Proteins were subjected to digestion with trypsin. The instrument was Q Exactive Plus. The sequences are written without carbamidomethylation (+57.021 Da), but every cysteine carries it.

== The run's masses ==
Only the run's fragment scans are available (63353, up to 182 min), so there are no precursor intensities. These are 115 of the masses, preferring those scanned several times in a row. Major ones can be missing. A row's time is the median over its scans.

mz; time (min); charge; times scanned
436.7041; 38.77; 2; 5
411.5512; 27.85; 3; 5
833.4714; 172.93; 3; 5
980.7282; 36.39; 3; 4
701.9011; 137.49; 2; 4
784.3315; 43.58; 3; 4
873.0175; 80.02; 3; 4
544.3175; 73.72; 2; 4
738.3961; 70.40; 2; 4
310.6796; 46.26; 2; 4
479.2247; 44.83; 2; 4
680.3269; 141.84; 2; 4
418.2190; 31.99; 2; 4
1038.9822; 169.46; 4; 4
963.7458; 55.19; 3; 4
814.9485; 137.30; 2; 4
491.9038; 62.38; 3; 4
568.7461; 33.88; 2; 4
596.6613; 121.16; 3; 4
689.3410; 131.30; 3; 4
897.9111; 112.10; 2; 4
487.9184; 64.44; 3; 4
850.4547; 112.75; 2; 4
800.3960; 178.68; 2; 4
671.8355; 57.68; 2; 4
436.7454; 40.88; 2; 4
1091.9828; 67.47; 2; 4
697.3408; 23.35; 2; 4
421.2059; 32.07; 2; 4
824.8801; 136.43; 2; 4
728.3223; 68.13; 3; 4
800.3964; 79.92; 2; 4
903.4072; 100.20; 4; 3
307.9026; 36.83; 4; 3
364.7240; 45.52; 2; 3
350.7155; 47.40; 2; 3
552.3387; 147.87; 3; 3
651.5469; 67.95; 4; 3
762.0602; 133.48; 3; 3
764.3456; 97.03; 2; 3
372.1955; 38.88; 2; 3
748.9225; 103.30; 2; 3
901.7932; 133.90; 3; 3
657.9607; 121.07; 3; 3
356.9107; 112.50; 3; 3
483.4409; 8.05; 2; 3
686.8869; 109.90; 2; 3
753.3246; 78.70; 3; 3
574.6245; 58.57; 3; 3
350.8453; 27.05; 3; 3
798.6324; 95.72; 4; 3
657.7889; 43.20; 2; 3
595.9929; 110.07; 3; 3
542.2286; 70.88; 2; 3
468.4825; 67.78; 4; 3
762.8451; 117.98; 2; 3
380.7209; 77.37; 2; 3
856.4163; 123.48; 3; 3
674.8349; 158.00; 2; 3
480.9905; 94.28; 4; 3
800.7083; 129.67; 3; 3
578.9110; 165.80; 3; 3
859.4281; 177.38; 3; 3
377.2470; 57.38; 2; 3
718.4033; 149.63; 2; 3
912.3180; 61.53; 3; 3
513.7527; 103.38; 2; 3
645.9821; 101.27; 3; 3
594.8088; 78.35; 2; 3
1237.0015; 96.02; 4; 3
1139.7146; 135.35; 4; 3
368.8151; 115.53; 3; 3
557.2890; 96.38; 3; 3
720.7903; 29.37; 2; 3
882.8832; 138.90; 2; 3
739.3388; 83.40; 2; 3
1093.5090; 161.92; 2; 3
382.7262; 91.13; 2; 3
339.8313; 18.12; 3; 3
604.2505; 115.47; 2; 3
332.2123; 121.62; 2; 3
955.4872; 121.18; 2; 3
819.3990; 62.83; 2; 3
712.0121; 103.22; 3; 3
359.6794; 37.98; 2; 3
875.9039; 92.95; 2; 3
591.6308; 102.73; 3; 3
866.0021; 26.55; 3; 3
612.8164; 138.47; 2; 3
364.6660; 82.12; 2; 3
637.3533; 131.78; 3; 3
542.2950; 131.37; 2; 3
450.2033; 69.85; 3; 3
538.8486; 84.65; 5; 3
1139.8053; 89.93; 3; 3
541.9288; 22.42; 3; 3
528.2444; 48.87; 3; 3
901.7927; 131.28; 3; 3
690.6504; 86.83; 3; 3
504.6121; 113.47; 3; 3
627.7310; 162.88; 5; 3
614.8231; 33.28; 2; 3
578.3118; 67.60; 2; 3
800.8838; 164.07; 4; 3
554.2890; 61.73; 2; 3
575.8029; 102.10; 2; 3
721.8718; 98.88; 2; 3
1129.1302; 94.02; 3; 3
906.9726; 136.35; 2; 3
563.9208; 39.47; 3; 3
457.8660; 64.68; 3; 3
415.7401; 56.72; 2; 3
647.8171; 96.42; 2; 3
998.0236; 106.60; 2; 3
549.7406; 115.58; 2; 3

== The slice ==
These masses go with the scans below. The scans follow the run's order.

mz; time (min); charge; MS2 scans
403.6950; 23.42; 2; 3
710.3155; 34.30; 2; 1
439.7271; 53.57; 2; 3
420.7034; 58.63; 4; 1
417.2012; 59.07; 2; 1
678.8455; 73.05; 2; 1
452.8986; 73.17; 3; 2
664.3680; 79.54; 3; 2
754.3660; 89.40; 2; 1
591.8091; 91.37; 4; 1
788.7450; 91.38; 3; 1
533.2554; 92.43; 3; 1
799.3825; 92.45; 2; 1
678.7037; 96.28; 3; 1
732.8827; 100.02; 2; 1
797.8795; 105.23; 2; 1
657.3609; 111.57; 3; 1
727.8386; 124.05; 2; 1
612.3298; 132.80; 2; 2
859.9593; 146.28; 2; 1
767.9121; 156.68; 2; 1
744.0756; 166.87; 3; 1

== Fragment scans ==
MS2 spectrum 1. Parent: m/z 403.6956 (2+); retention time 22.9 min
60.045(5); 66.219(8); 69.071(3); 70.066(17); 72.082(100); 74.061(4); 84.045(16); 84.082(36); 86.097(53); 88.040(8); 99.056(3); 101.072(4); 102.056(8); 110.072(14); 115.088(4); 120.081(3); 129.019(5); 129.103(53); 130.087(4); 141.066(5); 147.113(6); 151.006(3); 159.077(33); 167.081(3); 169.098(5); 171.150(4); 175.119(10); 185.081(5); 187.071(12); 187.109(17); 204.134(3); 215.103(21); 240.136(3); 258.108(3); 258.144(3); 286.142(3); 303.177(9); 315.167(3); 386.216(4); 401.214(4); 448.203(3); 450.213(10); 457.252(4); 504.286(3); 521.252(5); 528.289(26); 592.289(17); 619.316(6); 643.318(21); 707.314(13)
Assignments:
- y1+ +R, 175.119
- y3+ +AG, 303.177
- y4+ +M(+15.99), 450.213
- y5+ +A, 521.252
- y6+ +A, 592.289
- y7+ +D, 707.314
- b2+ +VD, 215.103
- b3+ +A, 286.142
- y4-CH4SO+, 386.216
- y5-CH4SO+, 457.252
- y6-CH4SO+, 528.289
- y7-CH4SO+, 643.318
- a2+, 187.109
- a3+, 258.144
- int DAA, 258.108
- imm(V), 72.082
- imm(D), 88.040
Peptide matches: {"VDAAM(+15.99)AGR": "99%"}

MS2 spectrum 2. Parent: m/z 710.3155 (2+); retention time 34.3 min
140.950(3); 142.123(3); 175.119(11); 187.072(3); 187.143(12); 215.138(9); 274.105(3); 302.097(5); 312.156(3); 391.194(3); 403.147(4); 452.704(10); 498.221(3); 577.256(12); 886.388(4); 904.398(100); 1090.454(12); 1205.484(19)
Assignments:
- y1+ +R, 175.119
- y3+ +TD, 391.194
- y5+ +GE, 577.256
- y8+ +PTE, 904.398
- y8++, 452.704
- y10+ +GE, 1090.454
- y11+ +D, 1205.484
- b2+ +LT, 215.138
- y8-H2O+, 886.388
- b3-H2O+, 312.156
- b5-H2O+, 498.221
- a2+, 187.143
- int GE, 187.072
- int TDG, 274.105
- int DGE, 302.097
- int TDGE, 403.147
Peptide matches: {"LTDGEPTEGETDR": "99%"}

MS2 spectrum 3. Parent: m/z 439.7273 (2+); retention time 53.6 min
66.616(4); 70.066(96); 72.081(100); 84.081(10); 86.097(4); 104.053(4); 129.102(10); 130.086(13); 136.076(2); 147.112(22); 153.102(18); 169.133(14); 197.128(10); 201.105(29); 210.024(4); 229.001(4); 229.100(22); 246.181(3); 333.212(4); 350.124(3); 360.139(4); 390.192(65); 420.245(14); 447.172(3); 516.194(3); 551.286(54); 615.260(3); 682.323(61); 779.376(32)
Assignments:
- y1+ +K, 147.112
- y2+ +V, 246.181
- y3+ +S, 333.212
- y4+ +S, 420.245
- y5+ +M, 551.286
- y6+ +M, 682.323
- y7+ +P, 779.376
- y7++, 390.192
- b2+ +VP, 197.128
- y1-H2O+, 129.102
- y1-NH3+, 130.086
- b6-H2O+, 615.260
- a2+, 169.133
- int PM-CO, 201.105
- int PM, 229.100
- int PMM, 360.139
- int PMMS, 447.172
- imm(P), 70.066
- imm(V), 72.081
- imm(K-NH3), 84.081
- imm(M), 104.053
Peptide matches: {"VPMMSSVK": "99%"}

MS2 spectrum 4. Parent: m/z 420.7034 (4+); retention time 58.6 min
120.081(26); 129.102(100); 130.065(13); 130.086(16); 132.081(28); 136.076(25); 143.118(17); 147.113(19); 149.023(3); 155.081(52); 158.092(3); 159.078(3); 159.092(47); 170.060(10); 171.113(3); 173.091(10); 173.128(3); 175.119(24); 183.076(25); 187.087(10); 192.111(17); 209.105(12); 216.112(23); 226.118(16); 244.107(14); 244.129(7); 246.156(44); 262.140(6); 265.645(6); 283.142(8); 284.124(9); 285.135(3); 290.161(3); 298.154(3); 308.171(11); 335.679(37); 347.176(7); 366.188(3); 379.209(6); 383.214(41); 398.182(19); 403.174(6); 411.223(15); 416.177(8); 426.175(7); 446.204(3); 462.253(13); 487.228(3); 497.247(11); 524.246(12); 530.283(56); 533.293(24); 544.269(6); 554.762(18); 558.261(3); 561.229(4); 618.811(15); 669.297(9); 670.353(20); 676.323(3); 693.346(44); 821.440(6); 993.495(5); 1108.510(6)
Assignments:
- y1+ +R, 175.119
- y2+ +A, 246.156
- y3+ +H, 383.214
- y3++, 192.111
- y4+ +F, 530.283
- y4++, 265.645
- y5+ +Y, 693.346
- y5++, 347.176
- y6+ +K, 821.440
- y6++, 411.223
- y8+ +GD, 993.495
- y8++, 497.247
- y9+ +D, 1108.510
- y9++, 554.762
- y10++ +K, 618.811
- y1-NH3+, 158.092
- y3-NH3+, 366.188
- y5-NH3+, 676.323
- b2-H2O+, 183.076
- b4-H2O+, 426.175
- b6-H2O+, 669.297
- a2+, 173.091
- int HA, 209.105
- int GW-CO, 216.112
- int GW, 244.107
- int KD, 244.129
- int FH, 285.135
- int KDGD, 416.177
- int GWKD, 487.228
- imm(F), 120.081
- imm(Y), 136.076
- imm(W), 159.092
Peptide matches: {"EAGWKDGDKYFHAR": "99%"}

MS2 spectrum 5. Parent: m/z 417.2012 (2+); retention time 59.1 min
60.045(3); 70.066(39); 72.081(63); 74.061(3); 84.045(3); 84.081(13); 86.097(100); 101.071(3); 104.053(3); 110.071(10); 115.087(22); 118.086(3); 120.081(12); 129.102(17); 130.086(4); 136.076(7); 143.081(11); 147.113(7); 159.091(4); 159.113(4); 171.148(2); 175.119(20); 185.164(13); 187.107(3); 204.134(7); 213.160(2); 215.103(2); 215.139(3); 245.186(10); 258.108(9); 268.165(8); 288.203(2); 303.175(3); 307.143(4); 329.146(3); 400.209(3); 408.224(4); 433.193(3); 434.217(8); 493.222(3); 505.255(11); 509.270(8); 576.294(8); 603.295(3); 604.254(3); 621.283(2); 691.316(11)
Assignments:
- y1+ +R, 175.119
- y3+ +AG, 303.175
- y4+ +M, 434.217
- y5+ +A, 505.255
- y6+ +A, 576.294
- y7+ +D, 691.316
- b1+ +(+43.01)-V, 143.081
- b2+ +D, 258.108
- b3+ +A, 329.146
- a1+, 115.087
- imm(V), 72.081
- imm(M), 104.053
Peptide matches: {"(+43.01)-VDAAMAGR": "90%"}

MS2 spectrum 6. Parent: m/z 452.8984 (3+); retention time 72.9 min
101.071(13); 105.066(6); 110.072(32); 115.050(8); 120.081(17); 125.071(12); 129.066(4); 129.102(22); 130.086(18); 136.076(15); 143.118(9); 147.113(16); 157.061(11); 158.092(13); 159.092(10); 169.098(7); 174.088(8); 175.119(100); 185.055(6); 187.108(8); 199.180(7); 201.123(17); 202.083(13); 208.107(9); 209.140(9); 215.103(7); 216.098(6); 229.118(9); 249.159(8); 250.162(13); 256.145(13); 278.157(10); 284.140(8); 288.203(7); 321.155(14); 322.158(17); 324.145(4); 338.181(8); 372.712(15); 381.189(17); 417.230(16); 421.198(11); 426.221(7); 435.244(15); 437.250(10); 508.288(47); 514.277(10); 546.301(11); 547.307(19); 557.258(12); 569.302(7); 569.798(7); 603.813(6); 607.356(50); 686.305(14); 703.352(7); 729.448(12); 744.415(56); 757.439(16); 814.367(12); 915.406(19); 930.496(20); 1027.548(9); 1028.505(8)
Assignments:
- y1+ +R, 175.119
- y2+ +Y, 338.181
- y3+ +V, 437.250
- y4+ +A, 508.288
- y5+ +V, 607.356
- y6+ +H, 744.415
- y6++, 372.712
- y7+ +W, 930.496
- y8+ +P, 1027.548
- y8++, 514.277
- b2+ +NS, 202.083
- y1-NH3+, 158.092
- y2-NH3+, 321.155
- y9-NH3++, 569.798
- b2-NH3+, 185.055
- a2+, 174.088
- int SQ, 216.098
- int PW-CO, 256.145
- int PW, 284.140
- int WH, 324.145
- int PWH, 421.198
- imm(Q), 101.071
- imm(H), 110.072
- imm(Y), 136.076
- imm(W), 159.092
Peptide matches: {"NSQPWHVAVYR": "99%"}

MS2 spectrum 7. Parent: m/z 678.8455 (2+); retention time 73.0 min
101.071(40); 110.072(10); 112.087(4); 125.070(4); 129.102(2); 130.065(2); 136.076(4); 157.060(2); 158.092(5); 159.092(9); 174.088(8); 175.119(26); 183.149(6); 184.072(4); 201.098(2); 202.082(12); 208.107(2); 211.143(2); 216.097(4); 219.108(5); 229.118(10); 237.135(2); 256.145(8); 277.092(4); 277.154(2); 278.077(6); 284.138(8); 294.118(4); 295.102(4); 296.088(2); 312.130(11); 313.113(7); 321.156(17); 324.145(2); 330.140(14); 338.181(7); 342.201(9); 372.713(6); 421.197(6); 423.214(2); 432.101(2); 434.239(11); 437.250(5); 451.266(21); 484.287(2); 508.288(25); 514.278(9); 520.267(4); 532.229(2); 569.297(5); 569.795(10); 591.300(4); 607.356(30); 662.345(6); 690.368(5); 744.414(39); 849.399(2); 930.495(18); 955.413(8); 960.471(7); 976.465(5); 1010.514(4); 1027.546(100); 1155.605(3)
Same neutral mass as scan 6, in a different charge state and at about the same time. The peaks in common include that scan's y3+, y4+, y5+, y6+, y6++, y7+, y8+ and y8++.
Assignments:
- y1+ +R, 175.119
- y2+ +Y, 338.181
- y3+ +V, 437.250
- y4+ +A, 508.288
- y5+ +V, 607.356
- y6+ +H, 744.414
- y6++, 372.713
- y7+ +W, 930.495
- y8+ +P, 1027.546
- y8++, 514.278
- y9+ +Q, 1155.605
- b2+ +NS, 202.082
- b3+ +Q, 330.140
- b7+, 849.399
- y1-NH3+, 158.092
- y2-NH3+, 321.156
- y8-NH3+, 1010.514
- y9-NH3++, 569.795
- b2-H2O+, 184.072
- b3-H2O+, 312.130
- b3-NH3+, 313.113
- a2+, 174.088
- int SQ, 216.097
- int HV, 237.135
- int PW-CO, 256.145
- int PW, 284.138
- int WH, 324.145
- int PWH, 421.197
- int WHV, 423.214
- int PWHV, 520.267
- int PWHVA, 591.300
- int PWHVAV, 690.368
- imm(Q), 101.071
- imm(H), 110.072
- imm(R-NH3), 112.087
- imm(Y), 136.076
- imm(W), 159.092
Peptide matches: {"NSQPWHVAVYR": "99%"}

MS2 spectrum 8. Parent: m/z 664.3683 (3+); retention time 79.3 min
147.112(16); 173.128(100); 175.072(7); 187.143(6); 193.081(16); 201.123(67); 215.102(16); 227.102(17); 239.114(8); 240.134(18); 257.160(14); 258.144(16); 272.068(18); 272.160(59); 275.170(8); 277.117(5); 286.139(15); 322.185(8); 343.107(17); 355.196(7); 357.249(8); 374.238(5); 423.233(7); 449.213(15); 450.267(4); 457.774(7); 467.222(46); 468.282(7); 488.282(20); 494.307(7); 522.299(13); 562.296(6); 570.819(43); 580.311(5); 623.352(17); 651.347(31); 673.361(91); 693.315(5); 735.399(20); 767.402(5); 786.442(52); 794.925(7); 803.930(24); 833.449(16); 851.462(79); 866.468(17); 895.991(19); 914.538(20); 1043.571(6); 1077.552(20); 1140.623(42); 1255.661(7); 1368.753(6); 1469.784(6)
Assignments:
- y1+ +K, 147.112
- y2+ +Q, 275.170
- y3+ +V, 374.238
- y5+ +GG, 488.282
- y7+ +GQ, 673.361
- y8+ +L, 786.442
- y9+ +K, 914.538
- y9++, 457.774
- y10+ +E, 1043.571
- y11+ +P, 1140.623
- y11++, 570.819
- y12+ +D, 1255.661
- y13+ +L, 1368.753
- y14+ +T, 1469.784
- y14++, 735.399
- y15++ +H, 803.930
- y17++ +AI, 895.991
- b2+ +TV, 201.123
- b3+ +A, 272.160
- b5+ +IH, 522.299
- b6+ +T, 623.352
- b8+ +LD, 851.462
- b10+ +PE, 1077.552
- y2-H2O+, 257.160
- y2-NH3+, 258.144
- y15-H2O++, 794.925
- b8-H2O+, 833.449
- a2+, 173.128
- a5+, 494.307
- int PE, 227.102
- int HT, 239.114
- int AIH, 322.185
- int PEK, 355.196
- int AIHT, 423.233
- int HTLD, 467.222
- int PEKL, 468.282
Peptide matches: {"TVAIHTLDPEKLGQGGVQK": "99%"}

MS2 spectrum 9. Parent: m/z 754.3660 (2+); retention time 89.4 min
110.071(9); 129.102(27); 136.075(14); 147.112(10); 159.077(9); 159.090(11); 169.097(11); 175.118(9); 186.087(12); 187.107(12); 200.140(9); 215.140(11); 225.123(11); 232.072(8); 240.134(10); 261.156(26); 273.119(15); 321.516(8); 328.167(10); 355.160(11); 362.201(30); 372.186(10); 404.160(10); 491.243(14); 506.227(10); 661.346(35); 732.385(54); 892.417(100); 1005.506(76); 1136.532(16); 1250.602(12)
Assignments:
- y1+ +K, 147.112
- y3+ +GG, 261.156
- y4+ +T, 362.201
- y5+ +E, 491.243
- y7+ +GL, 661.346
- y8+ +A, 732.385
- y9+ +C, 892.417
- y10+ +L, 1005.506
- y11+ +M, 1136.532
- b2+ +VS, 187.107
- b4+ +AN, 372.186
- y1-H2O+, 129.102
- b2-H2O+, 169.097
- b3-H2O+, 240.134
- b4-NH3+, 355.160
- int SA, 159.077
- int AN, 186.087
- int CA, 232.072
- int SAN, 273.119
- int SANM, 404.160
Peptide matches: {"VSANMLCAGLETGGK": "99%"}

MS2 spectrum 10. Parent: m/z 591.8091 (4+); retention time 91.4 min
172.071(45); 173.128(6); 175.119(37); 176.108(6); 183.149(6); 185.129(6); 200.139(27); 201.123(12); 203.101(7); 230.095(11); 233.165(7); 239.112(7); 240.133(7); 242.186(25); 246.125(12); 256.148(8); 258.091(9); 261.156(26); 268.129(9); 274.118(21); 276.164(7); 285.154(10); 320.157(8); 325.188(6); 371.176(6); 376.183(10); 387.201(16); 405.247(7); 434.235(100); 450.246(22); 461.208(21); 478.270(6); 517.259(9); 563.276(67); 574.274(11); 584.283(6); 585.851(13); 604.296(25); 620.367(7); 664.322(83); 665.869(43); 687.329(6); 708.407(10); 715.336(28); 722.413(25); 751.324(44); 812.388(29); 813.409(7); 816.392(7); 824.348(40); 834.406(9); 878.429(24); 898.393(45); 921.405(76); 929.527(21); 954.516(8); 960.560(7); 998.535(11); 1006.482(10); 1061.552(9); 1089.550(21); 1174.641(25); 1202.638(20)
Assignments:
- y1+ +R, 175.119
- y2+ +T, 276.164
- y4+ +GT, 434.235
- y5+ +E, 563.276
- y6+ +T, 664.322
- y7+ +C, 824.348
- y8+ +P, 921.405
- y8++, 461.208
- b2+ +LK, 242.186
- b3+ +Y, 405.247
- b8+, 960.560
- b10++ +PI, 585.851
- b11++ +C, 665.869
- b12++ +L, 722.413
- int TT, 203.101
- int PC-CO, 230.095
- int PC, 258.091
- int PIC, 371.176
Peptide matches: {"LKYGQTLRPICLPCTEGTTR": "99%"}

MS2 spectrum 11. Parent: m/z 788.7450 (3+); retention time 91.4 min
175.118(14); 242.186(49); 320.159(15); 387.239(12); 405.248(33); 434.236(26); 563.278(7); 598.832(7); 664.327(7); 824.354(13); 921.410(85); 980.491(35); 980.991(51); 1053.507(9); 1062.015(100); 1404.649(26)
Same neutral mass as scan 10, in a different charge state and at about the same time. Recurring here: that scan's b2+, b3+, y1+, y4+, y5+, y6+, y7+ and y8+.
Assignments:
- y1+ +R, 175.118
- y4+ +GTT, 434.236
- y5+ +E, 563.278
- y6+ +T, 664.327
- y7+ +C, 824.354
- y8+ +P, 921.410
- y12+, 1404.649
- y17++, 980.491
- y18++ +Y, 1062.015
- b2+ +LK, 242.186
- b3+ +Y, 405.248
- y18-NH3++, 1053.507
- b3-H2O+, 387.239
- y17++ isotope, 980.991
Peptide matches: {"LKYGQTLRPICLPCTEGTTR": "90%"}

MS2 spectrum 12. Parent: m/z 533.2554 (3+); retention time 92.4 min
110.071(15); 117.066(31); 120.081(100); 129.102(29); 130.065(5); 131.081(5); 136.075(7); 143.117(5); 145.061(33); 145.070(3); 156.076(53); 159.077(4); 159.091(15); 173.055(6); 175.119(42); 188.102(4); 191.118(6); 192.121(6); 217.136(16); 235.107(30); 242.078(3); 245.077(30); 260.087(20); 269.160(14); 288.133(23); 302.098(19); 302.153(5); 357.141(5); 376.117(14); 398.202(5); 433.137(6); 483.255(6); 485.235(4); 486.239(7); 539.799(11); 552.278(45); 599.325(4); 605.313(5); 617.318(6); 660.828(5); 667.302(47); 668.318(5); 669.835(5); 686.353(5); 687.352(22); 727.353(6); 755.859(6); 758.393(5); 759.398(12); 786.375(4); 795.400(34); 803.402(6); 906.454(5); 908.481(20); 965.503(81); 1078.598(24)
Assignments:
- y1+ +R, 175.119
- y4+ +YVD, 552.278
- y5+ +D, 667.302
- y6+ +K, 795.400
- y6++, 398.202
- y7+ +L, 908.481
- y8+ +G, 965.503
- y8++, 483.255
- y9+ +I, 1078.598
- y9++, 539.799
- y10++ +M, 605.313
- y11++ +E, 669.835
- y12++ +D, 727.353
- y12+++, 485.235
- y13++ +G, 755.859
- b2+ +SG, 145.061
- b3+ +D, 260.087
- y11-H2O++, 660.828
- b3-H2O+, 242.078
- a2+, 117.066
- int GD, 173.055
- int DE, 245.077
- int GDE, 302.098
- int MIG, 302.153
- int DEM, 376.117
- int GDEM, 433.137
- imm(Y), 136.075
Peptide matches: {"SGDEMIGLKDYVDR": "99%"}

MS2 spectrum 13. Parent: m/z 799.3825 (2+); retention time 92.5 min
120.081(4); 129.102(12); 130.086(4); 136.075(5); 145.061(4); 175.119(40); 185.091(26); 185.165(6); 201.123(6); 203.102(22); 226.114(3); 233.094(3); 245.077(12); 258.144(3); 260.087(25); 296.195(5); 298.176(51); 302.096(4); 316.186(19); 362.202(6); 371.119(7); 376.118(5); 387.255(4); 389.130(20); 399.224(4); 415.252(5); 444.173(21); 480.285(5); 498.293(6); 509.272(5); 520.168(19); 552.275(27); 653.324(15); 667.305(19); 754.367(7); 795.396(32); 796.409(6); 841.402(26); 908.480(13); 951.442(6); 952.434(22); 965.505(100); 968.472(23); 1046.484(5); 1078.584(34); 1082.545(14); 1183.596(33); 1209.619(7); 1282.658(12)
Same neutral mass as scan 12, in a different charge state and at about the same time. Shared peaks include scan 12's b3+, y1+, y4+, y5+, y6+, y7+, y8+ and y9+.
Assignments:
- y1+ +R, 175.119
- y4+ +YVD, 552.275
- y5+ +D, 667.305
- y6+ +K, 795.396
- y7+ +L, 908.480
- y8+ +G, 965.505
- y9+ +I, 1078.584
- y10+ +M, 1209.619
- b2+ +SG, 145.061
- b3+ +D, 260.087
- b4+ +E, 389.130
- b5+ +M, 520.168
- b10+, 1046.484
- b4-H2O+, 371.119
- int DE, 245.077
- int GDE, 302.096
- int DEM, 376.118
- imm(Y), 136.075
Peptide matches: {"SGDEMIGLKDYVDR": "99%"}
Another precursor seems to contribute: TTLVTIQSTGSFSQK (2+, m/z 799.42): b2+ 203.102, b3+ 316.186, y3+ 362.202, b4+ 415.252, y4+ 509.272, y6+ 653.324, y7+ 754.367, y8+ 841.402, y10+ 1082.545, y11+ 1183.596, y12+ 1282.658

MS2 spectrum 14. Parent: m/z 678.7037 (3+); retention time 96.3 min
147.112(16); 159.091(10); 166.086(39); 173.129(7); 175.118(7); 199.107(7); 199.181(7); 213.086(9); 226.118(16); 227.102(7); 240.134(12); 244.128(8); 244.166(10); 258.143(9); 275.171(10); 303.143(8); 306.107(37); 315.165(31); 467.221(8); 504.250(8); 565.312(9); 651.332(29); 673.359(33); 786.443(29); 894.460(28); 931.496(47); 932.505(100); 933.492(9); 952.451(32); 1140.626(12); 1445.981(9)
Assignments:
- y1+ +K, 147.112
- y2+ +Q, 275.171
- y7+, 673.359
- y8+ +L, 786.443
- y11+ +PEK, 1140.626
- b2+ +(+43.01)-TV, 244.128
- b3+ +A, 315.165
- b5+ +IH, 565.312
- b8+ +TLD, 894.460
- y2-NH3+, 258.143
- b2-H2O+, 226.118
- int HTLD, 467.221
Peptide matches: {"(+43.01)-TVAIHTLDPEKLGQGGVQK": "40%", "none of these": "60%"}

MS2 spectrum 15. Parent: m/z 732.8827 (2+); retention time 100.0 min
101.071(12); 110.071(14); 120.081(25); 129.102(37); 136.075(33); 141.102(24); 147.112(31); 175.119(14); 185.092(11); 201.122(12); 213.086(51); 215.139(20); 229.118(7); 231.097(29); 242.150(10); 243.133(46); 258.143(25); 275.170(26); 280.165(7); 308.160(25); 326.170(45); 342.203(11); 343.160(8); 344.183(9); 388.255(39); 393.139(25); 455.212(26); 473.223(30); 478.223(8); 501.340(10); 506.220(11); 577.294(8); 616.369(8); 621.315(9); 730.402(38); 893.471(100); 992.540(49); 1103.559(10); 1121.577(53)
Assignments:
- y1+ +K, 147.112
- y2+ +Q, 275.170
- y3+ +I, 388.255
- y4+ +I, 501.340
- y5+ +D, 616.369
- y6+ +N, 730.402
- y7+ +Y, 893.471
- y8+ +V, 992.540
- y9+ +E, 1121.577
- b2+ +ET, 231.097
- b3+ +I, 344.183
- b4+ +E, 473.223
- y1-H2O+, 129.102
- y2-NH3+, 258.143
- y9-H2O+, 1103.559
- b2-H2O+, 213.086
- b3-H2O+, 326.170
- b4-H2O+, 455.212
- int EV-CO, 201.122
- int TI, 215.139
- int EV, 229.118
- int IQ, 242.150
- int IE, 243.133
- int IEV, 342.203
- int NDI, 343.160
- int YND, 393.139
- int EVYN, 506.220
- imm(Q), 101.071
- imm(Y), 136.075
Peptide matches: {"ETIEVYNDIIQK": "99%"}

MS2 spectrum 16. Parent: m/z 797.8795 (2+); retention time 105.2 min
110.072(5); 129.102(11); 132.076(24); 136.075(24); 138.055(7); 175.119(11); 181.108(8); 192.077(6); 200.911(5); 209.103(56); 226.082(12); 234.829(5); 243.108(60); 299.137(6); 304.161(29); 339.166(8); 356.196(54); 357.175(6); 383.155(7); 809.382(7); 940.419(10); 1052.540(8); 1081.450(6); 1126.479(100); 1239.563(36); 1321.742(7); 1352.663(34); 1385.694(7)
Assignments:
- y1+ +R, 175.119
- y2+ +E, 304.161
- y6+, 809.382
- y7+ +M, 940.419
- y9+ +GE, 1126.479
- y10+ +I, 1239.563
- y11+ +L, 1352.663
- b2+ +NQ, 243.108
- b3+ +L, 356.196
- b2-NH3+, 226.082
- b3-NH3+, 339.166
- imm(Y), 136.075
Peptide matches: {"NQLIGEMYNIDER": "99%"}

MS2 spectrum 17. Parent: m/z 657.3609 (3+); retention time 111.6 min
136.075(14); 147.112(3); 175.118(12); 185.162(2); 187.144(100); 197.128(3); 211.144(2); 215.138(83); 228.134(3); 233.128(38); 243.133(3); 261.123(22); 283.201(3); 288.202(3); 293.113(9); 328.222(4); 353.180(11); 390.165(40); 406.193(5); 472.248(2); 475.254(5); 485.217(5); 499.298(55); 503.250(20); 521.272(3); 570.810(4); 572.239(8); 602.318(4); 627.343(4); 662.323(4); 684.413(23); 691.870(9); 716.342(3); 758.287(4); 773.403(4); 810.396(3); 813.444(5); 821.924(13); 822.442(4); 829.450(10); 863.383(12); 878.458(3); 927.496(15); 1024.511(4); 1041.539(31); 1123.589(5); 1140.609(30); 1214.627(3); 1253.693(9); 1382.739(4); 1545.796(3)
Assignments:
- y1+ +R, 175.118
- y2+ +I, 288.202
- y4+ +PN, 499.298
- y6+ +GK, 684.413
- y8+ +NE, 927.496
- y9+ +N, 1041.539
- y9++, 521.272
- y10+ +V, 1140.609
- y10++, 570.810
- y11+ +I, 1253.693
- y12+ +E, 1382.739
- y12++, 691.870
- y13+ +Y, 1545.796
- y13++, 773.403
- y14++ +P, 821.924
- b2+ +TL, 215.138
- b3+ +L, 328.222
- y9-NH3+, 1024.511
- y10-NH3+, 1123.589
- b2-H2O+, 197.128
- a2+, 187.144
- int LP, 211.144
- int NI, 228.134
- int PY-CO, 233.128
- int EI, 243.133
- int PY, 261.123
- int YE, 293.113
- int PYE, 390.165
- int YEI, 406.193
- int LPYE, 503.250
- int PYEIV, 602.318
- imm(Y), 136.075
Peptide matches: {"TLLPYEIVNNEGKPNIR": "99%"}

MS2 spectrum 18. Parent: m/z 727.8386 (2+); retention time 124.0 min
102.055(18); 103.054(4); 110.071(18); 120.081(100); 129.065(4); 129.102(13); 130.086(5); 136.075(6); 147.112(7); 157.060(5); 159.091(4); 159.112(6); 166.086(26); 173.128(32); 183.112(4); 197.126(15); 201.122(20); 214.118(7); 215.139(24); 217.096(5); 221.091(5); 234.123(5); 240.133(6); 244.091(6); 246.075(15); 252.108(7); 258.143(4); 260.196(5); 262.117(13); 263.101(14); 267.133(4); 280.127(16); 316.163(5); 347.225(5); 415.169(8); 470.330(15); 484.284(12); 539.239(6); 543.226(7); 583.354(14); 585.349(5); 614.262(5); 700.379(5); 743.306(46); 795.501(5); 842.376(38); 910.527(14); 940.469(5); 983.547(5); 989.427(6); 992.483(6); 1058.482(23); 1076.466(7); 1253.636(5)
Assignments:
- y1+ +F, 166.086
- y2+ +N, 280.127
- b2+ +NH, 252.108
- b3+ +Y, 415.169
- b4+ +Q, 543.226
- b5+ +A, 614.262
- b6+ +E, 743.306
- b7+ +V, 842.376
- b9+ +FS, 1076.466
- y2-H2O+, 262.117
- y2-NH3+, 263.101
- int VN, 214.118
- imm(E), 102.055
- imm(H), 110.071
- imm(F), 120.081
- imm(Y), 136.075
Peptide matches: {"NHYQAEVFSVNF": "99%"}

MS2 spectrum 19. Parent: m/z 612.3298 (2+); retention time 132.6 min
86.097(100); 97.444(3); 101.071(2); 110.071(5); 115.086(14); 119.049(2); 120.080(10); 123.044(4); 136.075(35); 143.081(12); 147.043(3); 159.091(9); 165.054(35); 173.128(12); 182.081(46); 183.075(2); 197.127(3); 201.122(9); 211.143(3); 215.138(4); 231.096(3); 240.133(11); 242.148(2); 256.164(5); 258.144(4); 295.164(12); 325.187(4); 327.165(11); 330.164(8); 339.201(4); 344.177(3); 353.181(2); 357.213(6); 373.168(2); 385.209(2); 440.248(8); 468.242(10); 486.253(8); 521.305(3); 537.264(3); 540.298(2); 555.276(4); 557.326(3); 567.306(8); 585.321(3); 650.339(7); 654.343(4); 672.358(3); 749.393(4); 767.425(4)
Assignments:
- y1+ +Y, 182.081
- y2+ +I, 295.164
- b2+ +AA, 143.081
- b3+ +L, 256.164
- b4+ +T, 357.213
- b5+ +E, 486.253
- b6+ +V, 585.321
- b7+ +S, 672.358
- b4-H2O+, 339.201
- b5-H2O+, 468.242
- b6-H2O+, 567.306
- b7-H2O+, 654.343
- b8-H2O+, 767.425
- a2+, 115.086
- a6+, 557.326
- int SL-CO, 173.128
- int LT-H2O, 197.127
- int SL, 201.122
- int LT, 215.138
- int TE, 231.096
- int SLG-H2O, 240.133
- int SLG, 258.144
- int TEV, 330.164
- imm(L/I), 86.097
- imm(Y), 136.075
Peptide matches: {"AALTEVSLGSIY": "99%"}

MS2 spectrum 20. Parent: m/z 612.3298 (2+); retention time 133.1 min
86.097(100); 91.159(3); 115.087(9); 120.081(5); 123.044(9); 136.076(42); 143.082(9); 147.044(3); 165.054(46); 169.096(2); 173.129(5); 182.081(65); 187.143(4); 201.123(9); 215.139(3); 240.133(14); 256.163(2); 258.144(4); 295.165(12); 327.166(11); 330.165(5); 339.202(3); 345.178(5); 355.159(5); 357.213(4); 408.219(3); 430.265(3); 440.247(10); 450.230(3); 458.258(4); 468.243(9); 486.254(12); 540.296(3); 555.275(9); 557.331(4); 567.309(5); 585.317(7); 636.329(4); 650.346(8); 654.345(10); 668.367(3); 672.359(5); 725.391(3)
The same precursor as scan 19. The peaks in common include that scan's b2+, b3+, b4+, b5+, b6+, b7+, y1+ and y2+.
Assignments:
- y1+ +Y, 182.081
- y2+ +I, 295.165
- b2+ +AA, 143.082
- b3+ +L, 256.163
- b4+ +T, 357.213
- b5+ +E, 486.254
- b6+ +V, 585.317
- b7+ +S, 672.359
- b4-H2O+, 339.202
- b5-H2O+, 468.243
- b6-H2O+, 567.309
- b7-H2O+, 654.345
- a2+, 115.087
- a5+, 458.258
- a6+, 557.331
- int SL-CO, 173.129
- int LT-CO, 187.143
- int SL, 201.123
- int LT, 215.139
- int SLG-H2O, 240.133
- int SLG, 258.144
- int TEV, 330.165
- int SLGS, 345.178
- imm(L/I), 86.097
- imm(Y), 136.076
Peptide matches: {"AALTEVSLGSIY": "99%"}

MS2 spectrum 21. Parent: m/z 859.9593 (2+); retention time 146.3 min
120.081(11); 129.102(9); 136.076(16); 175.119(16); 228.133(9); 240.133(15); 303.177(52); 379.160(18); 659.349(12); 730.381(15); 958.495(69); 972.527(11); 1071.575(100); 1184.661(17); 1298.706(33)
Assignments:
- y1+ +R, 175.119
- y2+ +Q, 303.177
- y5+ +LQN(+0.98), 659.349
- y6+ +A, 730.381
- y8+ +VE, 958.495
- y9+ +I, 1071.575
- y10+ +I, 1184.661
- y11+ +N, 1298.706
- b3-H2O+, 240.133
- a2+, 129.102
- int NI, 228.133
- int TYN, 379.160
- imm(Y), 136.076
Peptide matches: {"GVTYNIIVEALQN(+0.98)QR": "95%"}

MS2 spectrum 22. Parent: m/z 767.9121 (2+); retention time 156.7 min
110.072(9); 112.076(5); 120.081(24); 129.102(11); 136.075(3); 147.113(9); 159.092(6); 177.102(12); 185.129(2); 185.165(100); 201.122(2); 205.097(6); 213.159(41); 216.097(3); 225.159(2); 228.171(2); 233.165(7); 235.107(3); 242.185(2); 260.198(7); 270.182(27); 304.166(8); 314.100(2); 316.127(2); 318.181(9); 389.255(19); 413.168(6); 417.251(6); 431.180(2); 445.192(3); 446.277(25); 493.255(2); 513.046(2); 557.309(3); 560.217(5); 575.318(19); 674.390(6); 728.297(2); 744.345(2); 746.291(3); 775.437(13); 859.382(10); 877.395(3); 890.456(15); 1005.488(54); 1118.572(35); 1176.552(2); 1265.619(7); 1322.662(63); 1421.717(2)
Assignments:
- y1+ +K, 147.113
- y2+ +L, 260.198
- y3+ +W, 446.277
- y4+ +E, 575.318
- y5+ +V, 674.390
- y6+ +T, 775.437
- y7+ +D, 890.456
- y8+ +D, 1005.488
- y9+ +I, 1118.572
- y11+ +GF, 1322.662
- y12+ +V, 1421.717
- b2+ +LV, 213.159
- b3+ +G, 270.182
- b4+ +F, 417.251
- y1-H2O+, 129.102
- y4-H2O+, 557.309
- a2+, 185.165
- a3+, 242.185
- a4+, 389.255
- int GF-CO, 177.102
- int TV, 201.122
- int GF, 205.097
- int VGF, 304.166
- int EW, 316.127
- int GFI, 318.181
- int DDTV, 431.180
- int IDDT, 445.192
- imm(F), 120.081
- imm(W), 159.092
Peptide matches: {"LVGFIDDTVEWLK": "99%"}

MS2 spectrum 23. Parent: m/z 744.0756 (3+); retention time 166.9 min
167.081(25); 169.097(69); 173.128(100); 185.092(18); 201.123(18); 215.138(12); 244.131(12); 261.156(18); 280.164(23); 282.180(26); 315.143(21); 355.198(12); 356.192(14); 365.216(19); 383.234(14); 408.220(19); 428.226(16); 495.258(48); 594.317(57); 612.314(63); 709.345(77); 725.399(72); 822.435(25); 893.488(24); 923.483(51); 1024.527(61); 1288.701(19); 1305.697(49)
Assignments:
- y2+ +NK, 261.156
- y3+ +F, 408.220
- y4+ +S, 495.258
- y5+ +V, 594.317
- y6+ +D, 709.345
- y7+ +L, 822.435
- y8+ +T, 923.483
- y9+ +T, 1024.527
- y12+ +PAL, 1305.697
- b2+ +SL, 201.123
- y2-NH3+, 244.131
- b3-H2O+, 280.164
- a2+, 173.128
- int PS-H2O, 167.081
- int PA, 169.097
- int PS, 185.092
- int LT, 215.138
- int ALP, 282.180
- int GWA, 315.143
- int PSLG, 355.198
- int LGWA, 428.226
- int PSLGWA, 612.314
Peptide matches: {"SLPSLGWALPALTTLDVSFNK": "99%"}

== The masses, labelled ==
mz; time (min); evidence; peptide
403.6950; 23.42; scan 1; VDAAM(+15.99)AGR
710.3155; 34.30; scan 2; LTDGEPTEGETDR
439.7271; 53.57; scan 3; VPMMSSVK
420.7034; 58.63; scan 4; EAGWKDGDKYFHAR
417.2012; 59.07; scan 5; (+43.01)-VDAAMAGR
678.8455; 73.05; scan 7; NSQPWHVAVYR
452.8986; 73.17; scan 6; NSQPWHVAVYR
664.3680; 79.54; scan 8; TVAIHTLDPEKLGQGGVQK
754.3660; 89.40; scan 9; VSANMLCAGLETGGK
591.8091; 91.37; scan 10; LKYGQTLRPICLPCTEGTTR
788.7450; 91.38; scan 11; LKYGQTLRPICLPCTEGTTR
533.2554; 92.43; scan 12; SGDEMIGLKDYVDR
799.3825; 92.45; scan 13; SGDEMIGLKDYVDR
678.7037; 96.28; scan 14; (+43.01)-TVAIHTLDPEKLGQGGVQK (only a guess)
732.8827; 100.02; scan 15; ETIEVYNDIIQK
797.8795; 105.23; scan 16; NQLIGEMYNIDER
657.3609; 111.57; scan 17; TLLPYEIVNNEGKPNIR
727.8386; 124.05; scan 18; NHYQAEVFSVNF
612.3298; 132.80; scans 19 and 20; AALTEVSLGSIY
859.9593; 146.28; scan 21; GVTYNIIVEALQN(+0.98)QR
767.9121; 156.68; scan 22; LVGFIDDTVEWLK
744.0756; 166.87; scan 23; SLPSLGWALPALTTLDVSFNK